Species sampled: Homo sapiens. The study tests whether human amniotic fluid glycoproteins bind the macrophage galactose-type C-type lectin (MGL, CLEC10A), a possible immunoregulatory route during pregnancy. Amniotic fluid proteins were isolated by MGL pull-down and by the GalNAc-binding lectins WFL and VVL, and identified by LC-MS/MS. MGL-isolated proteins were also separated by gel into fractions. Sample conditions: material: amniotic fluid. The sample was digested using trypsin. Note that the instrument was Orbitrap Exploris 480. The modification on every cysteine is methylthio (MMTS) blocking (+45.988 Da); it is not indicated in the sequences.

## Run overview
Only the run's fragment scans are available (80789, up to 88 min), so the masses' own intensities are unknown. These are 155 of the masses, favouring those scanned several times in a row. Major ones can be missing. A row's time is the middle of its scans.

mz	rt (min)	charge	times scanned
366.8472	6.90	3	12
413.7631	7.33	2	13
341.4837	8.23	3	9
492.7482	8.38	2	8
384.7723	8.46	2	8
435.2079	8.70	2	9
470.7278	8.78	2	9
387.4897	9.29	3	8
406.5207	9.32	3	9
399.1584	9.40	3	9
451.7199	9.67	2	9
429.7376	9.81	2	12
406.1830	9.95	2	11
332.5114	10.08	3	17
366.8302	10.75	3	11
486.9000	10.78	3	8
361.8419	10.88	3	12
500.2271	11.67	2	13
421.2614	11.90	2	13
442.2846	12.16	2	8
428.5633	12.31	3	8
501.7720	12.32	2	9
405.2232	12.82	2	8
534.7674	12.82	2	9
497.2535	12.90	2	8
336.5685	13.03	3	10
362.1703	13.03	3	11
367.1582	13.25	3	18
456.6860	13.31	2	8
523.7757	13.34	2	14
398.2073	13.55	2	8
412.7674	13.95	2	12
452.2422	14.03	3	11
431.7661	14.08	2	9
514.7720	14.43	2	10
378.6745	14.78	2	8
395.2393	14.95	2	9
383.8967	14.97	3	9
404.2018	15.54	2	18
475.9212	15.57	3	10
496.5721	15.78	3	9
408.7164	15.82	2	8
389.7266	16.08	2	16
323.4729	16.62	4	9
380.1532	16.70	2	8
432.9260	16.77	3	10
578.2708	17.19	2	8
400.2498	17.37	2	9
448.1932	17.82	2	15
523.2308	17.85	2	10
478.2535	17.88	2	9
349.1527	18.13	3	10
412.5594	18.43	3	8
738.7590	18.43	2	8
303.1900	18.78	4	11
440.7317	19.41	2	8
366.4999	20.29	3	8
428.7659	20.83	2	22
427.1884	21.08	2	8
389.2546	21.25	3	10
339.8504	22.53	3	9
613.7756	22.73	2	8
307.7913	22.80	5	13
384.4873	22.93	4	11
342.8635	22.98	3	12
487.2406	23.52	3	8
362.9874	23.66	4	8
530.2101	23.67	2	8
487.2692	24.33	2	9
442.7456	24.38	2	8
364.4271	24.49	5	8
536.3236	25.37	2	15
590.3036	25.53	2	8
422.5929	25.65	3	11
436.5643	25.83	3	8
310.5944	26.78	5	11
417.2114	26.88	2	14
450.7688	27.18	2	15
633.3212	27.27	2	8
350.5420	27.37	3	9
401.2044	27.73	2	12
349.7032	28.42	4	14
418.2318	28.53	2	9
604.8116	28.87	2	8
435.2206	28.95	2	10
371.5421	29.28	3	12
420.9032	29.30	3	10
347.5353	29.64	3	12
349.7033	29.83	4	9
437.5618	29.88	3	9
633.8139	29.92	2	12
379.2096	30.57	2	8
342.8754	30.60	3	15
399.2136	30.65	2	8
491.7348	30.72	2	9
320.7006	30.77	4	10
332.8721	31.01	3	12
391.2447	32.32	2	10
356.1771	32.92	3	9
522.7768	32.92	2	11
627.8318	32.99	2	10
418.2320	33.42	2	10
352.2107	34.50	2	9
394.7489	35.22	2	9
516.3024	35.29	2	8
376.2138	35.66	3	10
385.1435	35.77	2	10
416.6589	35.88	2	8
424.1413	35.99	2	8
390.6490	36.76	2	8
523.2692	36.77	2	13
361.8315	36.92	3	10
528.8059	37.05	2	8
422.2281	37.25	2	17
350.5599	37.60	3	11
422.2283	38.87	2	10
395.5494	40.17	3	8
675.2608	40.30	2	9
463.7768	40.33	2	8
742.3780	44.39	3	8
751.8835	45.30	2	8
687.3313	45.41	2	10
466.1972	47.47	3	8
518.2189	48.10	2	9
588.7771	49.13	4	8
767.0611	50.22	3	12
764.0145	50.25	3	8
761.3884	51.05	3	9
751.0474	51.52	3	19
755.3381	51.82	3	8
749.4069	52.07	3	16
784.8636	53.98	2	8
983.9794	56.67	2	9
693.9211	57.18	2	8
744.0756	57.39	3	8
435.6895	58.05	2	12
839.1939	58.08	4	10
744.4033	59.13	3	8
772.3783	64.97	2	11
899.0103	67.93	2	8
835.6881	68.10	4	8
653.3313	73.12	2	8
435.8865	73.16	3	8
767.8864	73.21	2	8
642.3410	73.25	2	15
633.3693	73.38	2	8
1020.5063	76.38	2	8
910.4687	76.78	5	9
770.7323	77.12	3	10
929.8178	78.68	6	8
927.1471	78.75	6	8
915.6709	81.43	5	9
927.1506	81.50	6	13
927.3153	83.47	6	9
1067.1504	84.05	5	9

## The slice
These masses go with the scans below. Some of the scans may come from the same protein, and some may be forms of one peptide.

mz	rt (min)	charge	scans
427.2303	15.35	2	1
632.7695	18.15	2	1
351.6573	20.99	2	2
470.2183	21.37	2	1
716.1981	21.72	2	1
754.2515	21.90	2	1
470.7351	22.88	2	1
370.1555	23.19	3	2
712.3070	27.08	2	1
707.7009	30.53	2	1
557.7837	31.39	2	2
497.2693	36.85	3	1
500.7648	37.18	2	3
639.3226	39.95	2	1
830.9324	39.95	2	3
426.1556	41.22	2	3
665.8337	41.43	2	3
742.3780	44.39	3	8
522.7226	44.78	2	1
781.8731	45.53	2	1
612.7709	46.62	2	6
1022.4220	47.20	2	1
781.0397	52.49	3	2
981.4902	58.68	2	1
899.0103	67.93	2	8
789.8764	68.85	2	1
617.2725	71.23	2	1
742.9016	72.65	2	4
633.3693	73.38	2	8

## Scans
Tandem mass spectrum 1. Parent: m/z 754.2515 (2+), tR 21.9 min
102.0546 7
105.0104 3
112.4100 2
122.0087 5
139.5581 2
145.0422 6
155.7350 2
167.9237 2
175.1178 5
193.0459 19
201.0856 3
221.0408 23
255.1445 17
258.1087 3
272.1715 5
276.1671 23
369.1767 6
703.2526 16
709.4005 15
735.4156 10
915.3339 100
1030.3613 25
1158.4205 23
Peptide call: CAEGADPDCYDTR
Confidence: 0.99
Protein: Vitamin D-binding protein (GC, P02774)
Annotation: 102.0546 imm(E), 122.0087 a1, 175.1178 y1, 193.0459 a2, 201.0856 int(AE), 221.0408 b2, 258.1087 int(AEG), 276.1671 y2, 703.2526 y5, 915.3339 y7, 1030.3613 y8, 1158.4205 y10

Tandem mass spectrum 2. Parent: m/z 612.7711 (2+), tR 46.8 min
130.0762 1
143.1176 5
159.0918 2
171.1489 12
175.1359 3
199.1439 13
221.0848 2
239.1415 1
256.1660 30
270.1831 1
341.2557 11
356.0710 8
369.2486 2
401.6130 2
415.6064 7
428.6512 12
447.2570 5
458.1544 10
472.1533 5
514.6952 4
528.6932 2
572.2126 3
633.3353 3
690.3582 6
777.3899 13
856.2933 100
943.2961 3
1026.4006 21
Peptide call: VVGIPGCQTCR
Confidence: 0.90
Protein: Bone marrow proteoglycan (PRG2, P13727)
Annotation: 171.1489 a2, 199.1439 b2, 256.1660 b3, 270.1831 int(VGI), 341.2557 a4, 369.2486 b4, 428.6512 y7²⁺, 856.2933 y7, 1026.4006 y9

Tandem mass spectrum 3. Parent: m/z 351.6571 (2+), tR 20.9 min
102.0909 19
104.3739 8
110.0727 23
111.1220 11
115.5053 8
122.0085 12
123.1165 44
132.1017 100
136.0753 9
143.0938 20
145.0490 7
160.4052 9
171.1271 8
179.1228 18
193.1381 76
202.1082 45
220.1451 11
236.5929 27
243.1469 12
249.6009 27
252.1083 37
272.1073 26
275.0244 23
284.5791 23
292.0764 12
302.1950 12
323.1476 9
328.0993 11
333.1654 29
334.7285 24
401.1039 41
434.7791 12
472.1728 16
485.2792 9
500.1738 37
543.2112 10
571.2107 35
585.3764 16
Peptide call: GGHCVAL
Confidence: 0.95
Protein: Bone marrow proteoglycan (PRG2, P13727)
Annotation: 110.0727 imm(H), 132.1017 y1, 252.1083 b3, 323.1476 y6²⁺, 401.1039 b4, 500.1738 b5, 571.2107 b6

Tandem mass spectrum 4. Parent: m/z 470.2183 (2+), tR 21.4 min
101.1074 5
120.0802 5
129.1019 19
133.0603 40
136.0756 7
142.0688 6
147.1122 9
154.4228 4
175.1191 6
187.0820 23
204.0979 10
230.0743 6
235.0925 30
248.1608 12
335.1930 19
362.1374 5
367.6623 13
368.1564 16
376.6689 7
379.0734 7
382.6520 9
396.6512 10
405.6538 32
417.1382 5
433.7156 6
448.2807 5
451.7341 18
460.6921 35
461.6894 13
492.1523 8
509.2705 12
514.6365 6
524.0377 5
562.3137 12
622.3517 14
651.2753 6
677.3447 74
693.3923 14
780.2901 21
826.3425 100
Peptide call: LCDNLSTK
Confidence: 0.99
Protein: Vitamin D-binding protein (GC, P02774)
Annotation: 101.1074 imm(K), 129.1019 y1-H2O, 147.1122 y1, 235.0925 a2, 248.1608 y2, 335.1930 y3, 379.0734 int(CDN), 448.2807 y4, 492.1523 b4, 562.3137 y5, 677.3447 y6, 826.3425 y7

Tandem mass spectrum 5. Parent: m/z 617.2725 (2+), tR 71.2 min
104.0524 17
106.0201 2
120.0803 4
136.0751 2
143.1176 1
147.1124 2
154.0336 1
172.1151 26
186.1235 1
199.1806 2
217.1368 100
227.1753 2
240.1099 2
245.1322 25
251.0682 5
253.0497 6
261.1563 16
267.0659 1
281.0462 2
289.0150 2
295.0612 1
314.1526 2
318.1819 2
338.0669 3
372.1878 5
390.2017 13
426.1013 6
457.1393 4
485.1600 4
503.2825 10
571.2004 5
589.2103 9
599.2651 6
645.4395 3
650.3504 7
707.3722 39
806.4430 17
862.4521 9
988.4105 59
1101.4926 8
Peptide call: MFCVGFLEGGK
Confidence: 0.90
Protein: Trypsin-2 (PRSS2, P07478) (or a close relative)
Annotation: 104.0524 imm(M), 120.0803 imm(F), 147.1124 y1, 186.1235 y2-H2O, 261.1563 y3, 318.1819 int(GFL), 372.1878 y4-H2O, 390.2017 y4, 503.2825 y5, 650.3504 y6, 707.3722 y7, 806.4430 y8

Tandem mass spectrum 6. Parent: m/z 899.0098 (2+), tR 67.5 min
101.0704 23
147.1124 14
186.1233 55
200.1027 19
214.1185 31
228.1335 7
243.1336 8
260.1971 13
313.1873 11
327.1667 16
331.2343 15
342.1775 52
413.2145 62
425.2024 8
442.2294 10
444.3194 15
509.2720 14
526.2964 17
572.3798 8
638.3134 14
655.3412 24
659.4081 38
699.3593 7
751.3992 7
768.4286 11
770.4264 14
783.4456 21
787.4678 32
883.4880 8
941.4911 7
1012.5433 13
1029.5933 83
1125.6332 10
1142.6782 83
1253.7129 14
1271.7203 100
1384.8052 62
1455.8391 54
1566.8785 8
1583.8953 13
Peptide call: NVQALEIELQSQLALK
Confidence: 0.99
Protein: Keratin, type I cytoskeletal 10 (KRT10, P13645) (or a close relative), a common contaminant
Annotation: 101.0704 imm(Q), 147.1124 y1, 186.1233 a2, 200.1027 int(QA), 214.1185 b2, 228.1335 int(VQ), 243.1336 int(LE), 260.1971 y2, 313.1873 int(QAL), 331.2343 y3, 342.1775 b3, 413.2145 b4, 442.2294 int(QALE), 444.3194 y4, 509.2720 b5-NH3, 526.2964 b5, 572.3798 y5, 638.3134 b6-NH3, 655.3412 b6, 659.4081 y6, 751.3992 b7-NH3, 768.4286 b7, 783.4456 y14-H2O²⁺, 787.4678 y7, 1029.5933 y9, 1142.6782 y10, 1253.7129 y11-H2O, 1271.7203 y11, 1384.8052 y12, 1455.8391 y13, 1566.8785 y14-NH3, 1583.8953 y14

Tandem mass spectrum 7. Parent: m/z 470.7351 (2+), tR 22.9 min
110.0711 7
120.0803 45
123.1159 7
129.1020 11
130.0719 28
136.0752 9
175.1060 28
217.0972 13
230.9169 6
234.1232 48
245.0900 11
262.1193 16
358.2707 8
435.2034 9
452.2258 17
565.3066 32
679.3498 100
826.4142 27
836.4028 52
Peptide call: NFNINYR
Confidence: 0.99
Protein: Bone marrow proteoglycan (PRG2, P13727)
Annotation: 120.0803 imm(F), 136.0752 imm(Y), 234.1232 a2, 245.0900 b2-NH3, 262.1193 b2, 435.2034 y3-NH3, 452.2258 y3, 565.3066 y4, 679.3498 y5, 826.4142 y6

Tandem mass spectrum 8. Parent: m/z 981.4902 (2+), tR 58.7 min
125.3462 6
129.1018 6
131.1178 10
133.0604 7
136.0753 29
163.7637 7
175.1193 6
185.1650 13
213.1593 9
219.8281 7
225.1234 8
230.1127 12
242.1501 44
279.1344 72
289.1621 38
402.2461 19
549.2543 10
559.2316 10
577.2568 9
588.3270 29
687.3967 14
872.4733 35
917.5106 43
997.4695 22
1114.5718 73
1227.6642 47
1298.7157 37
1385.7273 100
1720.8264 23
Peptide call: IQCSVSALNQGQVWIGGR
Confidence: 0.99
Protein: Bone marrow proteoglycan (PRG2, P13727)
Annotation: 175.1193 y1, 225.1234 b2-NH3, 242.1501 b2, 289.1621 y3, 402.2461 y4, 559.2316 b5-H2O, 588.3270 y5, 687.3967 y6, 872.4733 y8, 1114.5718 y10, 1227.6642 y11, 1385.7273 y13, 1720.8264 y16

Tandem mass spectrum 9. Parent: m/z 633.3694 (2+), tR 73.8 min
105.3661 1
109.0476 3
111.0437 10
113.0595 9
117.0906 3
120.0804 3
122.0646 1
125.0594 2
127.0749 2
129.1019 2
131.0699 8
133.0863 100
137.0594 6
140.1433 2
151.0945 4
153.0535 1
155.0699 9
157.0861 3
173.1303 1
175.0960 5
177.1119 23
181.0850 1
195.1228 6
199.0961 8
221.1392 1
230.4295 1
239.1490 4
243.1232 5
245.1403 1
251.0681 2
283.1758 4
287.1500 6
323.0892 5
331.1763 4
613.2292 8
Peptide call: none found

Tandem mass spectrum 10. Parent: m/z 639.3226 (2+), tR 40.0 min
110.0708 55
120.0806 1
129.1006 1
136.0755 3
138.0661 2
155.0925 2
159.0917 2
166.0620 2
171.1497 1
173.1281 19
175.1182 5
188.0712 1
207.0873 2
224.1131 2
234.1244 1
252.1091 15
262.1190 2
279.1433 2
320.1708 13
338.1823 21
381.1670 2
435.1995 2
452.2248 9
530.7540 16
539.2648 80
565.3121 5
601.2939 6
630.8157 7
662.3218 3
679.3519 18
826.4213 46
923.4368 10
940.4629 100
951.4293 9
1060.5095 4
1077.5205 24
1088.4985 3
Peptide call: SIHNFNINYR
Confidence: 0.99
Protein: Bone marrow proteoglycan (PRG2, P13727)
Annotation: 110.0708 imm(H), 120.0806 imm(F), 136.0755 imm(Y), 173.1281 a2, 175.1182 y1, 224.1131 int(HN-CO), 234.1244 int(NF-CO), 252.1091 int(HN), 262.1190 int(NF), 320.1708 b3-H2O, 338.1823 b3, 435.1995 b4-NH3, 452.2248 b4, 530.7540 y8-NH3²⁺, 539.2648 y8²⁺, 565.3121 y4, 630.8157 prec-NH3²⁺, 662.3218 y5-NH3, 679.3519 y5, 826.4213 b7, 923.4368 b8-NH3, 940.4629 b8, 1077.5205 y8

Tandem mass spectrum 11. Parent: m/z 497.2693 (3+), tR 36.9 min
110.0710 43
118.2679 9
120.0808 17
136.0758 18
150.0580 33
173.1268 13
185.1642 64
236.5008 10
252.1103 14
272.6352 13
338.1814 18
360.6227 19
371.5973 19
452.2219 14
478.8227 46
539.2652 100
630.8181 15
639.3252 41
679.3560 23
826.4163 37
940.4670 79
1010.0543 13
Compared with scan 7, the neutral mass is about 549.33 Da heavier. Recurring here: scan 7's y3, y5 and y6.
Peptide call: LVSIHNFNINYR
Confidence: 0.99
Protein: Bone marrow proteoglycan (PRG2, P13727)
Annotation: 110.0710 imm(H), 120.0808 imm(F), 136.0758 imm(Y), 185.1642 a2, 252.1103 int(HN), 338.1814 y2, 452.2219 y3, 539.2652 y8²⁺, 630.8181 y10-NH3²⁺, 639.3252 y10²⁺, 679.3560 y5, 826.4163 y6, 940.4670 y7

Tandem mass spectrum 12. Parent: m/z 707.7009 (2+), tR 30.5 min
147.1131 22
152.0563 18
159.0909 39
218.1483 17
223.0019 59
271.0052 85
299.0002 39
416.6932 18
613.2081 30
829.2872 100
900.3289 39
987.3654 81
Peptide call: CCESASEDCMAK
Confidence: 0.99
Protein: Vitamin D-binding protein (GC, P02774)
Annotation: 147.1131 y1, 218.1483 y2, 271.0052 a2, 299.0002 b2, 613.2081 y5, 829.2872 y7, 900.3289 y8, 987.3654 y9

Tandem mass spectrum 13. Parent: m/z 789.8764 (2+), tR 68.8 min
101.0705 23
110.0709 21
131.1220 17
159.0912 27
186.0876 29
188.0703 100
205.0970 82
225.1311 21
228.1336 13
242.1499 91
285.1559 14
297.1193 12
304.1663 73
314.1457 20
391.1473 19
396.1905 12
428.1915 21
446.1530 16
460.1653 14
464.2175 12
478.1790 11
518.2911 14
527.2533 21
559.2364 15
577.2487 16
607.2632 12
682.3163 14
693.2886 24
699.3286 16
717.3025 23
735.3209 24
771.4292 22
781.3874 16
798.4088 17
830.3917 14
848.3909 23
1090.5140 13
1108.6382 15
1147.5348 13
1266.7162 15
Compared with scan 8, the neutral mass is about 383.23 Da lighter. Shared peaks include that scan's b2. Moved by the same mass: scan 8's y5 to 205.0970 (y1 here), y6 to 304.1663 (y2 here).
Peptide call: IQCSVSALNQGQVW
Confidence: 0.99
Protein: Bone marrow proteoglycan (PRG2, P13727)
Annotation: 101.0705 imm(Q), 159.0912 imm(W), 186.0876 int(QG), 205.0970 y1, 228.1336 int(LN), 242.1499 b2, 285.1559 int(GQV), 304.1663 y2, 314.1457 int(QGQ), 391.1473 b3, 428.1915 int(NQGQ), 460.1653 b4-H2O, 478.1790 b4, 559.2364 b5-H2O, 577.2487 b5, 717.3025 b7-H2O, 735.3209 b7, 830.3917 b8-H2O, 848.3909 b8, 1090.5140 b10, 1147.5348 b11

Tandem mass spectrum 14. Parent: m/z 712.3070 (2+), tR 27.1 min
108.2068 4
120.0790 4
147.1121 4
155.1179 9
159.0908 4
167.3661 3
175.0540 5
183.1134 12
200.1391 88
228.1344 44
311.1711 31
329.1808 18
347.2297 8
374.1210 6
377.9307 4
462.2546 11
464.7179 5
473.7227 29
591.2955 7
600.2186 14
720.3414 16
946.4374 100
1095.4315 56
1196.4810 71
Peptide call: NLTCPEEEDTVK
Confidence: 0.99
Protein: Bone marrow proteoglycan (PRG2, P13727)
Annotation: 147.1121 y1, 200.1391 a2, 228.1344 b2, 311.1711 b3-H2O, 329.1808 b3, 347.2297 y3, 374.1210 int(EED), 462.2546 y4, 464.7179 y8-H2O²⁺, 473.7227 y8²⁺, 591.2955 y5, 600.2186 int(PEEED), 720.3414 y6, 946.4374 y8, 1095.4315 y9, 1196.4810 y10

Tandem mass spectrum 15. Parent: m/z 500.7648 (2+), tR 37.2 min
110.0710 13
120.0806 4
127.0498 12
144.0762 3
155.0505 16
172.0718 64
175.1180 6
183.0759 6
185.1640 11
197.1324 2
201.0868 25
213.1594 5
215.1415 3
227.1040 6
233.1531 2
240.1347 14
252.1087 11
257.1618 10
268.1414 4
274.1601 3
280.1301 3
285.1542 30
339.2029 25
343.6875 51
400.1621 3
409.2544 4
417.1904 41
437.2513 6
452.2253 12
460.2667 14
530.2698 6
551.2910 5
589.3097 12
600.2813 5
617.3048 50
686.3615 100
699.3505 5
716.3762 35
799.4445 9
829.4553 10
Peptide call: GNLVSIHNF
Confidence: 0.99
Protein: Bone marrow proteoglycan (PRG2, P13727)
Annotation: 110.0710 imm(H), 120.0806 imm(F), 144.0762 a2, 172.0718 b2, 185.1640 int(LV-CO), 213.1594 int(LV), 252.1087 int(HN), 257.1618 a3, 280.1301 y2, 285.1542 b3, 400.1621 y3-NH3, 417.1904 y3, 437.2513 int(VSIH), 452.2253 int(SIHN), 530.2698 y4, 600.2813 y5-NH3, 617.3048 y5, 699.3505 y6-NH3, 716.3762 y6, 829.4553 y7

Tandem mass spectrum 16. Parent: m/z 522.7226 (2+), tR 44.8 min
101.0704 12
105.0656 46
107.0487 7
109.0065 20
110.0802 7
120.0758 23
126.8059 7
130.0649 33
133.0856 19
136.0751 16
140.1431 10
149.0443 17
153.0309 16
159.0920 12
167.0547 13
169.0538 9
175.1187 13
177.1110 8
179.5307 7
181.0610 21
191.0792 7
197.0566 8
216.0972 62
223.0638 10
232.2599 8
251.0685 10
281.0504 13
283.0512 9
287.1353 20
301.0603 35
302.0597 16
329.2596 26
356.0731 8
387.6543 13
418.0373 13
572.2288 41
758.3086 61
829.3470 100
Peptide call: SQAWFTCR
Confidence: 0.95
Protein: Bone marrow proteoglycan (PRG2, P13727)
Annotation: 101.0704 imm(Q), 159.0920 imm(W), 175.1187 y1, 216.0972 b2, 287.1353 b3, 572.2288 y4, 758.3086 y5, 829.3470 y6

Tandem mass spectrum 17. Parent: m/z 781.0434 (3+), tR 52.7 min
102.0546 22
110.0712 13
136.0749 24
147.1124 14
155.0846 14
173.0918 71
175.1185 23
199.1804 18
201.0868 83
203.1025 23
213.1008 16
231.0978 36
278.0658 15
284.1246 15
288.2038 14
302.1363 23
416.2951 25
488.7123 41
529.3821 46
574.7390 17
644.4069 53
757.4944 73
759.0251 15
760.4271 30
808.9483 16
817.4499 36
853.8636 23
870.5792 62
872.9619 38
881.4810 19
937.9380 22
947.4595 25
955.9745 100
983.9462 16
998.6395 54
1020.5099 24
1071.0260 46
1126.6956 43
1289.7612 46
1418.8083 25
Peptide call: AETECQNTEYQQLLDIKIR
Confidence: 0.99
Protein: Keratin, type I cytoskeletal 10 (KRT10, P13645) (or a close relative), a common contaminant
Annotation: 102.0546 imm(E), 136.0749 imm(Y), 173.0918 a2, 175.1185 y1, 201.0868 b2, 203.1025 int(ET-CO), 231.0978 int(ET), 278.0658 int(CQ), 284.1246 b3-H2O, 288.2038 y2, 302.1363 b3, 416.2951 y3, 529.3821 y4, 644.4069 y5, 757.4944 y6, 760.4271 y12²⁺, 808.9483 y13-NH3²⁺, 817.4499 y13²⁺, 870.5792 y7, 872.9619 y14-NH3²⁺, 881.4810 y14²⁺, 947.4595 y15-NH3²⁺, 955.9745 y15²⁺, 998.6395 y8, 1020.5099 y16²⁺, 1071.0260 y17²⁺, 1126.6956 y9, 1289.7612 y10, 1418.8083 y11

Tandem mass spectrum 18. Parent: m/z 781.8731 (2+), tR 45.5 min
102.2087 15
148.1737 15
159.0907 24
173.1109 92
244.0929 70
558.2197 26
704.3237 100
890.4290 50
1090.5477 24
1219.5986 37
Peptide call: DGAVESISVPDMVDK as its M+1 isotope
Confidence: 0.90
Protein: Bone marrow proteoglycan (PRG2, P13727)
Annotation: 244.0929 b3, 558.2197 int(PDMVD), 704.3237 y6, 890.4290 y8, 1090.5477 y10, 1219.5986 y11

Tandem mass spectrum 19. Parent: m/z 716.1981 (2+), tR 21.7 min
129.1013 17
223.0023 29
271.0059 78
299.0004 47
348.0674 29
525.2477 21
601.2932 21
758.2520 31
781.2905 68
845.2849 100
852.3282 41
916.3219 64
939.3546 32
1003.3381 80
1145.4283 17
Peptide call: CCESASEDCM[Oxidation]AK as its M+1 isotope
Confidence: 0.90
Protein: Vitamin D-binding protein (GC, P02774)
Annotation: 129.1013 y1-H2O, 271.0059 a2, 299.0004 b2, 758.2520 y6, 781.2905 y7-CH4SO, 845.2849 y7, 852.3282 y8-CH4SO, 916.3219 y8, 939.3546 y9-CH4SO

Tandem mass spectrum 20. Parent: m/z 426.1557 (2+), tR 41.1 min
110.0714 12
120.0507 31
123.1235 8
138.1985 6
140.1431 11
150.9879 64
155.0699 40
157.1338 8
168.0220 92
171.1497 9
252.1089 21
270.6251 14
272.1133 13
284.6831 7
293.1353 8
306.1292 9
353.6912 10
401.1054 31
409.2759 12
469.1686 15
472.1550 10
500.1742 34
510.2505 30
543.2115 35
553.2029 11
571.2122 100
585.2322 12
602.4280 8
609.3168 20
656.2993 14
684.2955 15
Against scan 3, this peptide measures about 149.00 Da heavier. Shared peaks include scan 3's b3, b4, b5 and b6.
Peptide call: GGHCVALC
Confidence: 0.98
Protein: Bone marrow proteoglycan (PRG2, P13727)
Annotation: 110.0714 imm(H), 252.1089 b3, 401.1054 b4, 500.1742 b5, 553.2029 b6-H2O, 571.2122 b6, 656.2993 a7, 684.2955 b7

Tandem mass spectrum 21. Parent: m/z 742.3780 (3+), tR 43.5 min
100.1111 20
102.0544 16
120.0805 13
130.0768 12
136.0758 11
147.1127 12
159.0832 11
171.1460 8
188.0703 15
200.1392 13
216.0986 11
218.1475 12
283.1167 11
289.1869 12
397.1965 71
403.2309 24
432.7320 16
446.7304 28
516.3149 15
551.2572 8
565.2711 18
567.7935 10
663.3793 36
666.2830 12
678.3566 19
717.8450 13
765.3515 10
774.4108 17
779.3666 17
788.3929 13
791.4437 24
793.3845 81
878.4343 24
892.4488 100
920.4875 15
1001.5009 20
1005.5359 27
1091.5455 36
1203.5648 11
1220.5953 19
Peptide call: LGEHNIEVLEGNEQFINAAK
Confidence: 0.99
Protein: Trypsin-2 (PRSS2, P07478) (or a close relative)
Annotation: 102.0544 imm(E), 120.0805 imm(F), 147.1127 y1, 200.1392 y2-H2O, 218.1475 y2, 289.1869 y3, 397.1965 b7²⁺, 403.2309 y4, 446.7304 b8²⁺, 516.3149 y5, 551.2572 b5, 567.7935 b10²⁺, 663.3793 y6, 717.8450 b13²⁺, 774.4108 y7-NH3, 791.4437 y7, 793.3845 b7, 892.4488 b8, 920.4875 y8, 1005.5359 b9, 1091.5455 y10, 1203.5648 y11-NH3, 1220.5953 y11

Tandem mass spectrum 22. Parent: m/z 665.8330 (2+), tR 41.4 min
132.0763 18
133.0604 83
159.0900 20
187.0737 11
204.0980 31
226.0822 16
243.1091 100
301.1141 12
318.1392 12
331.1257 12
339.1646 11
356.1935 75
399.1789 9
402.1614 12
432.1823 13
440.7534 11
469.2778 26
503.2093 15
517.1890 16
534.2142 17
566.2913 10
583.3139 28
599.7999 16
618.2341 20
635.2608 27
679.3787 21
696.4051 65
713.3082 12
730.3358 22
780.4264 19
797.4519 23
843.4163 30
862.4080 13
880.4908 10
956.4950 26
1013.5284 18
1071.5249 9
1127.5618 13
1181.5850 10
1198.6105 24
Peptide call: NQILNLTTDNAN
Confidence: 0.99
Protein: Keratin, type I cytoskeletal 10 (KRT10, P13645) (or a close relative), a common contaminant
Annotation: 133.0604 y1, 187.0737 y2-NH3, 204.0980 y2, 226.0822 b2-NH3, 243.1091 b2, 301.1141 y3-NH3, 318.1392 y3, 331.1257 int(TDN), 339.1646 b3-NH3, 356.1935 b3, 402.1614 int(TDNA), 469.2778 b4, 517.1890 y5-NH3, 534.2142 y5, 566.2913 b5-NH3, 583.3139 b5, 618.2341 y6-NH3, 635.2608 y6, 679.3787 b6-NH3, 696.4051 b6, 730.3358 y7-H2O, 780.4264 b7-NH3, 797.4519 b7, 880.4908 b8-H2O, 1013.5284 b9, 1071.5249 y10-NH3, 1127.5618 b10, 1181.5850 b11-NH3, 1198.6105 b11

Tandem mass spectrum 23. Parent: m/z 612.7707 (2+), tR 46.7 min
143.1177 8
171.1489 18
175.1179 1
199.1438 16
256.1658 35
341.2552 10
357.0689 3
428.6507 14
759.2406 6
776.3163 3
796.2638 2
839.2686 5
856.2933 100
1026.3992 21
The same precursor as scan 2 and at about the same time. Shared peaks include that scan's b2, b3, y7, y7²⁺ and y9.
Peptide call: VVGIPGCQTCR
Confidence: 0.99
Protein: Bone marrow proteoglycan (PRG2, P13727)
Annotation: 171.1489 a2, 175.1179 y1, 199.1438 b2, 256.1658 b3, 428.6507 y7²⁺, 759.2406 y6, 839.2686 y7-NH3, 856.2933 y7, 1026.3992 y9

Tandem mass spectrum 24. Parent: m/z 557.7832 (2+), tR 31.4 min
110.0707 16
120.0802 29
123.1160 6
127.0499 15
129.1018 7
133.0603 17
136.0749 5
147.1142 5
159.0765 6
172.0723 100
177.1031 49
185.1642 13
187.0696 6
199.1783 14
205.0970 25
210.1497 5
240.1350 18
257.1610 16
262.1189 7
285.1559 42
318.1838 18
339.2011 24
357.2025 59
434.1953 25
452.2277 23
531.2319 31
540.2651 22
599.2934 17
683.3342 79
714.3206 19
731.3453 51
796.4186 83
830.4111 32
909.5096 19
Relative to scan 15, this peptide measures about 114.04 Da heavier. The peaks in common include that scan's b2 and b3. Shifted by that mass: that scan's y3 to 531.2319 (y4 here), y5 to 731.3453 (y6 here), y6 to 830.4111 (y7 here).
Peptide call: GNLVSIHNFN
Confidence: 0.99
Protein: Bone marrow proteoglycan (PRG2, P13727)
Annotation: 110.0707 imm(H), 120.0802 imm(F), 133.0603 y1, 172.0723 b2, 257.1610 a3, 262.1189 y2-H2O, 285.1559 b3, 452.2277 int(SIHN), 531.2319 y4, 714.3206 y6-NH3, 731.3453 y6, 830.4111 y7

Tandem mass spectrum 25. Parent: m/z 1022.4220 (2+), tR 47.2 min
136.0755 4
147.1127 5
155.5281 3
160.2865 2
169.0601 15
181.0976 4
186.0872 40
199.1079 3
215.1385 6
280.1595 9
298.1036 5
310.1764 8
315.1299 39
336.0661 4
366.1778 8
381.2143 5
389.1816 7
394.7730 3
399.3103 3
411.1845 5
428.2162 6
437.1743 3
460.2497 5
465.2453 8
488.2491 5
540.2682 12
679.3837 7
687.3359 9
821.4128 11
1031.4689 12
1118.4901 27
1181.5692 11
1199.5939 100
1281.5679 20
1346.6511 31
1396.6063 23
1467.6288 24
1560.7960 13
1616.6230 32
Peptide call: GQELCADYSENTFTEYK
Confidence: 0.99
Protein: Vitamin D-binding protein (GC, P02774)
Annotation: 136.0755 imm(Y), 147.1127 y1, 169.0601 b2-NH3, 186.0872 b2, 298.1036 b3-NH3, 310.1764 y2, 315.1299 b3, 336.0661 int(CAD), 411.1845 b4-NH3, 428.2162 b4, 540.2682 y4, 687.3359 y5, 1031.4689 y8, 1118.4901 y9, 1281.5679 y10, 1396.6063 y11, 1467.6288 y12, 1616.6230 y13

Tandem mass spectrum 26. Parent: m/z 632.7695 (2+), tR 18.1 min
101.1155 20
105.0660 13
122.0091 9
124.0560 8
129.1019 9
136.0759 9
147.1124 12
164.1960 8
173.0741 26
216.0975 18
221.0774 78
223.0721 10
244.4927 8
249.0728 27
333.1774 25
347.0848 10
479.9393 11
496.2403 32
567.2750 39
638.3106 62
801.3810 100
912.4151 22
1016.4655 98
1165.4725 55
Peptide call: VCSQYAAYGEK
Confidence: 0.99
Protein: Vitamin D-binding protein (GC, P02774)
Annotation: 129.1019 y1-H2O, 136.0759 imm(Y), 147.1124 y1, 216.0975 int(SQ), 221.0774 a2, 249.0728 b2, 333.1774 y3, 496.2403 y4, 567.2750 y5, 638.3106 y6, 801.3810 y7, 912.4151 y8-NH3, 1016.4655 y9, 1165.4725 y10

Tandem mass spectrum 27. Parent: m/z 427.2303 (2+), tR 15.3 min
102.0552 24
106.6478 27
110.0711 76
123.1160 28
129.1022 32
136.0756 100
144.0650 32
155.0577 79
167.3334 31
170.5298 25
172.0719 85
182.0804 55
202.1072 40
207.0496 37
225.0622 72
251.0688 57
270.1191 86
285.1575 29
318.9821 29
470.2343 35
Compared with scan 15, the neutral mass is about 147.07 Da lighter. The peaks in common include that scan's b2 and b3. Shifted by that mass: scan 15's y3 to 270.1191 (y2 here), y5 to 470.2343 (y4 here).
Peptide call: GNLVSIHN
Confidence: 0.98
Protein: Bone marrow proteoglycan (PRG2, P13727)
Annotation: 110.0711 imm(H), 172.0719 b2, 270.1191 y2, 285.1575 b3, 470.2343 y4

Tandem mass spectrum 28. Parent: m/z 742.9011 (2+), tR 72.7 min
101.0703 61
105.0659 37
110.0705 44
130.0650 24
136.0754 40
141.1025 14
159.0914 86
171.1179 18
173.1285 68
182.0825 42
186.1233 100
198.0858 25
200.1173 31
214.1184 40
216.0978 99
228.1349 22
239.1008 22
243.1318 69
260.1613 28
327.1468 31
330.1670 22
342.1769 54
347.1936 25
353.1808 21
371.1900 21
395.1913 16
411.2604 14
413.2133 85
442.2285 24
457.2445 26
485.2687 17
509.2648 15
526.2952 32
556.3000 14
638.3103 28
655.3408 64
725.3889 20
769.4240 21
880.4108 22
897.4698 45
Against scan 6, the neutral mass is about 312.22 Da lighter. Recurring here: scan 6's b2, b3, b4, b5 and b6. Shifted by that mass: that scan's y5 to 260.1613 (y2 here), y6 to 347.1936 (y3 here).
Peptide call: NVQALEIELQSQL
Confidence: 0.99
Protein: Keratin, type I cytoskeletal 10 (KRT10, P13645) (or a close relative), a common contaminant
Annotation: 101.0703 imm(Q), 186.1233 a2, 198.0858 int(QS-H2O), 214.1184 b2, 216.0978 int(QS), 228.1349 int(VQ), 243.1318 y2-NH3, 260.1613 y2, 330.1670 y3-NH3, 342.1769 b3, 347.1936 y3, 353.1808 int(ELQ-H2O), 371.1900 int(ELQ), 413.2133 b4, 442.2285 int(QALE), 457.2445 y4-H2O, 509.2648 b5-NH3, 526.2952 b5, 638.3103 b6-NH3, 655.3408 b6, 897.4698 b8

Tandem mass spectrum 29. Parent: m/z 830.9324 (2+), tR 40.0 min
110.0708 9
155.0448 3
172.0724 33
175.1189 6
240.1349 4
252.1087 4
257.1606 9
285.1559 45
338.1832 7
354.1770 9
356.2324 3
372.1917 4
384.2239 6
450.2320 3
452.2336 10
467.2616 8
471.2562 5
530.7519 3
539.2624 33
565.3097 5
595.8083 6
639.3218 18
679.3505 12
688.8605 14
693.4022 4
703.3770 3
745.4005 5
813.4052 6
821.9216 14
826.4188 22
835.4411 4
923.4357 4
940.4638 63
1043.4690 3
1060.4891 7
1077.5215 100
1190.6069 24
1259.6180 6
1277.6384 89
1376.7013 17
Relative to scan 11, the neutral mass is about 171.06 Da heavier. The peaks in common include scan 11's y2, y5, y6, y7, y8²⁺ and y10²⁺.
Peptide call: GNLVSIHNFNINYR
Confidence: 0.99
Protein: Bone marrow proteoglycan (PRG2, P13727)
Annotation: 110.0708 imm(H), 155.0448 b2-NH3, 172.0724 b2, 175.1189 y1, 252.1087 int(HN), 257.1606 a3, 285.1559 b3, 338.1832 y2, 356.2324 a4, 384.2239 b4, 471.2562 b5, 530.7519 y8-NH3²⁺, 539.2624 y8²⁺, 565.3097 y4, 595.8083 y9²⁺, 639.3218 y10²⁺, 679.3505 y5, 688.8605 y11²⁺, 745.4005 y12²⁺, 821.9216 prec-H2O²⁺, 826.4188 y6, 835.4411 b8, 923.4357 y7-NH3, 940.4638 y7, 1060.4891 y8-NH3, 1077.5215 y8, 1190.6069 y9, 1259.6180 y10-H2O, 1277.6384 y10, 1376.7013 y11

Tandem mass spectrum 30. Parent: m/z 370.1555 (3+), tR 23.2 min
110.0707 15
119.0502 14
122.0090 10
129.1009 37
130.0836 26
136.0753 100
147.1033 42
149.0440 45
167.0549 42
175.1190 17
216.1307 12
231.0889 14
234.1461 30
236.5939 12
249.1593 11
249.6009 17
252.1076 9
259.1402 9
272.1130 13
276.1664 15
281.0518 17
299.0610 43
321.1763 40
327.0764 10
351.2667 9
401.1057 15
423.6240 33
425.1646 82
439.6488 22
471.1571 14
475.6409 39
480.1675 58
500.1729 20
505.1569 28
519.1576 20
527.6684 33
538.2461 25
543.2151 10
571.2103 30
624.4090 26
Compared with scan 20, the neutral mass is about 257.15 Da heavier. Shared peaks include that scan's b3, b4, b5 and b6.
Peptide call: GGHCVALCTR
Confidence: 0.99
Protein: Bone marrow proteoglycan (PRG2, P13727)
Annotation: 110.0707 imm(H), 175.1190 y1, 252.1076 b3, 259.1402 y2-NH3, 276.1664 y2, 401.1057 b4, 425.1646 y3, 500.1729 b5, 538.2461 y4, 543.2151 a6, 571.2103 b6

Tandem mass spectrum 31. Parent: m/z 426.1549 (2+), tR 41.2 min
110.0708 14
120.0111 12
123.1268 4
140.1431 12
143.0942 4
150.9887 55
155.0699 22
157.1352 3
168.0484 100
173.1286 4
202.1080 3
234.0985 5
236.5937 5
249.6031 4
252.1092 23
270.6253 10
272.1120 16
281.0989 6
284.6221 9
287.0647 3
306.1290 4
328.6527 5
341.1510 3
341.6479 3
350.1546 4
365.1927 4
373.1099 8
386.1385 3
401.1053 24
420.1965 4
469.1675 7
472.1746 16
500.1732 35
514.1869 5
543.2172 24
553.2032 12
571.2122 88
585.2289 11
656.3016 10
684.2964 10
Same precursor as scan 20 and at about the same time. The peaks in common include scan 20's b3, b4, b5, b6 and b7.
Peptide call: GGHCVALC
Confidence: 0.98
Protein: Bone marrow proteoglycan (PRG2, P13727)
Annotation: 110.0708 imm(H), 234.0985 b3-H2O, 252.1092 b3, 281.0989 y2, 373.1099 a4, 401.1053 b4, 500.1732 b5, 543.2172 a6, 553.2032 b6-H2O, 571.2122 b6, 656.3016 a7, 684.2964 b7

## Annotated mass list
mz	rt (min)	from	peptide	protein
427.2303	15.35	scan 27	GNLVSIHN	PRG2
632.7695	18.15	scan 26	VCSQYAAYGEK	GC
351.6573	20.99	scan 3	GGHCVAL	PRG2
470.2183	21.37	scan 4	LCDNLSTK	GC
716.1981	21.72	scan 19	CCESASEDCM[Oxidation]AK as its M+1 isotope	GC
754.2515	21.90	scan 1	CAEGADPDCYDTR	GC
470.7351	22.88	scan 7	NFNINYR	PRG2
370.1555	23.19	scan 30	GGHCVALCTR	PRG2
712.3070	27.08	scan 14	NLTCPEEEDTVK	PRG2
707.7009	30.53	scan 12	CCESASEDCMAK	GC
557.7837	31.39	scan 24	GNLVSIHNFN	PRG2
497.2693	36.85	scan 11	LVSIHNFNINYR	PRG2
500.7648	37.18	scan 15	GNLVSIHNF	PRG2
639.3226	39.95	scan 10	SIHNFNINYR	PRG2
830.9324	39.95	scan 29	GNLVSIHNFNINYR	PRG2
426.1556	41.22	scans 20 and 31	GGHCVALC	PRG2
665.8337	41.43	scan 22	NQILNLTTDNAN	KRT10 (or a close relative), a contaminant
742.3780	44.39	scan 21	LGEHNIEVLEGNEQFINAAK	PRSS2 (or a close relative)
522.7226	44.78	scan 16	SQAWFTCR	PRG2
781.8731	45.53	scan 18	DGAVESISVPDMVDK as its M+1 isotope	PRG2
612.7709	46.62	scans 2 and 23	VVGIPGCQTCR	PRG2
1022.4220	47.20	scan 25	GQELCADYSENTFTEYK	GC
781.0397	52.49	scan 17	AETECQNTEYQQLLDIKIR	KRT10 (or a close relative), a contaminant
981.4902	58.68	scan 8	IQCSVSALNQGQVWIGGR	PRG2
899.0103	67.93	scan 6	NVQALEIELQSQLALK	KRT10 (or a close relative), a contaminant
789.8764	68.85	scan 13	IQCSVSALNQGQVW	PRG2
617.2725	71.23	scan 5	MFCVGFLEGGK	PRSS2 (or a close relative)
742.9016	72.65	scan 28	NVQALEIELQSQL	KRT10 (or a close relative), a contaminant
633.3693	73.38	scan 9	unassigned	-

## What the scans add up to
- Scans 1, 4, 12, 19, 25 and 26: 5 peptides of Vitamin D-binding protein (GC, P02774). These scans cover residues 75-87, 219-229, 265-276, 285-292 and 403-419 of its 474 residues.
- Scans 2, 3, 7, 8, 10, 11, 13, 14, 15, 16, 18, 20, 23, 24, 27, 29, 30 and 31: 16 peptides of Bone marrow proteoglycan (PRG2, P13727). These scans cover residues 71-108, 119-126, 131-162 and 194-203 of its 222 residues.
- Scans 5 and 21: 2 peptides of Trypsin-2 (PRSS2, P07478). These scans cover residues 73-92 and 183-193 of its 247 residues. Each could also come from a close relative.
- Scans 6, 17, 22 and 28: 4 peptides of Keratin, type I cytoskeletal 10 (KRT10, P13645), a common contaminant. These scans cover residues 208-219, 371-386 and 423-441 of its 584 residues.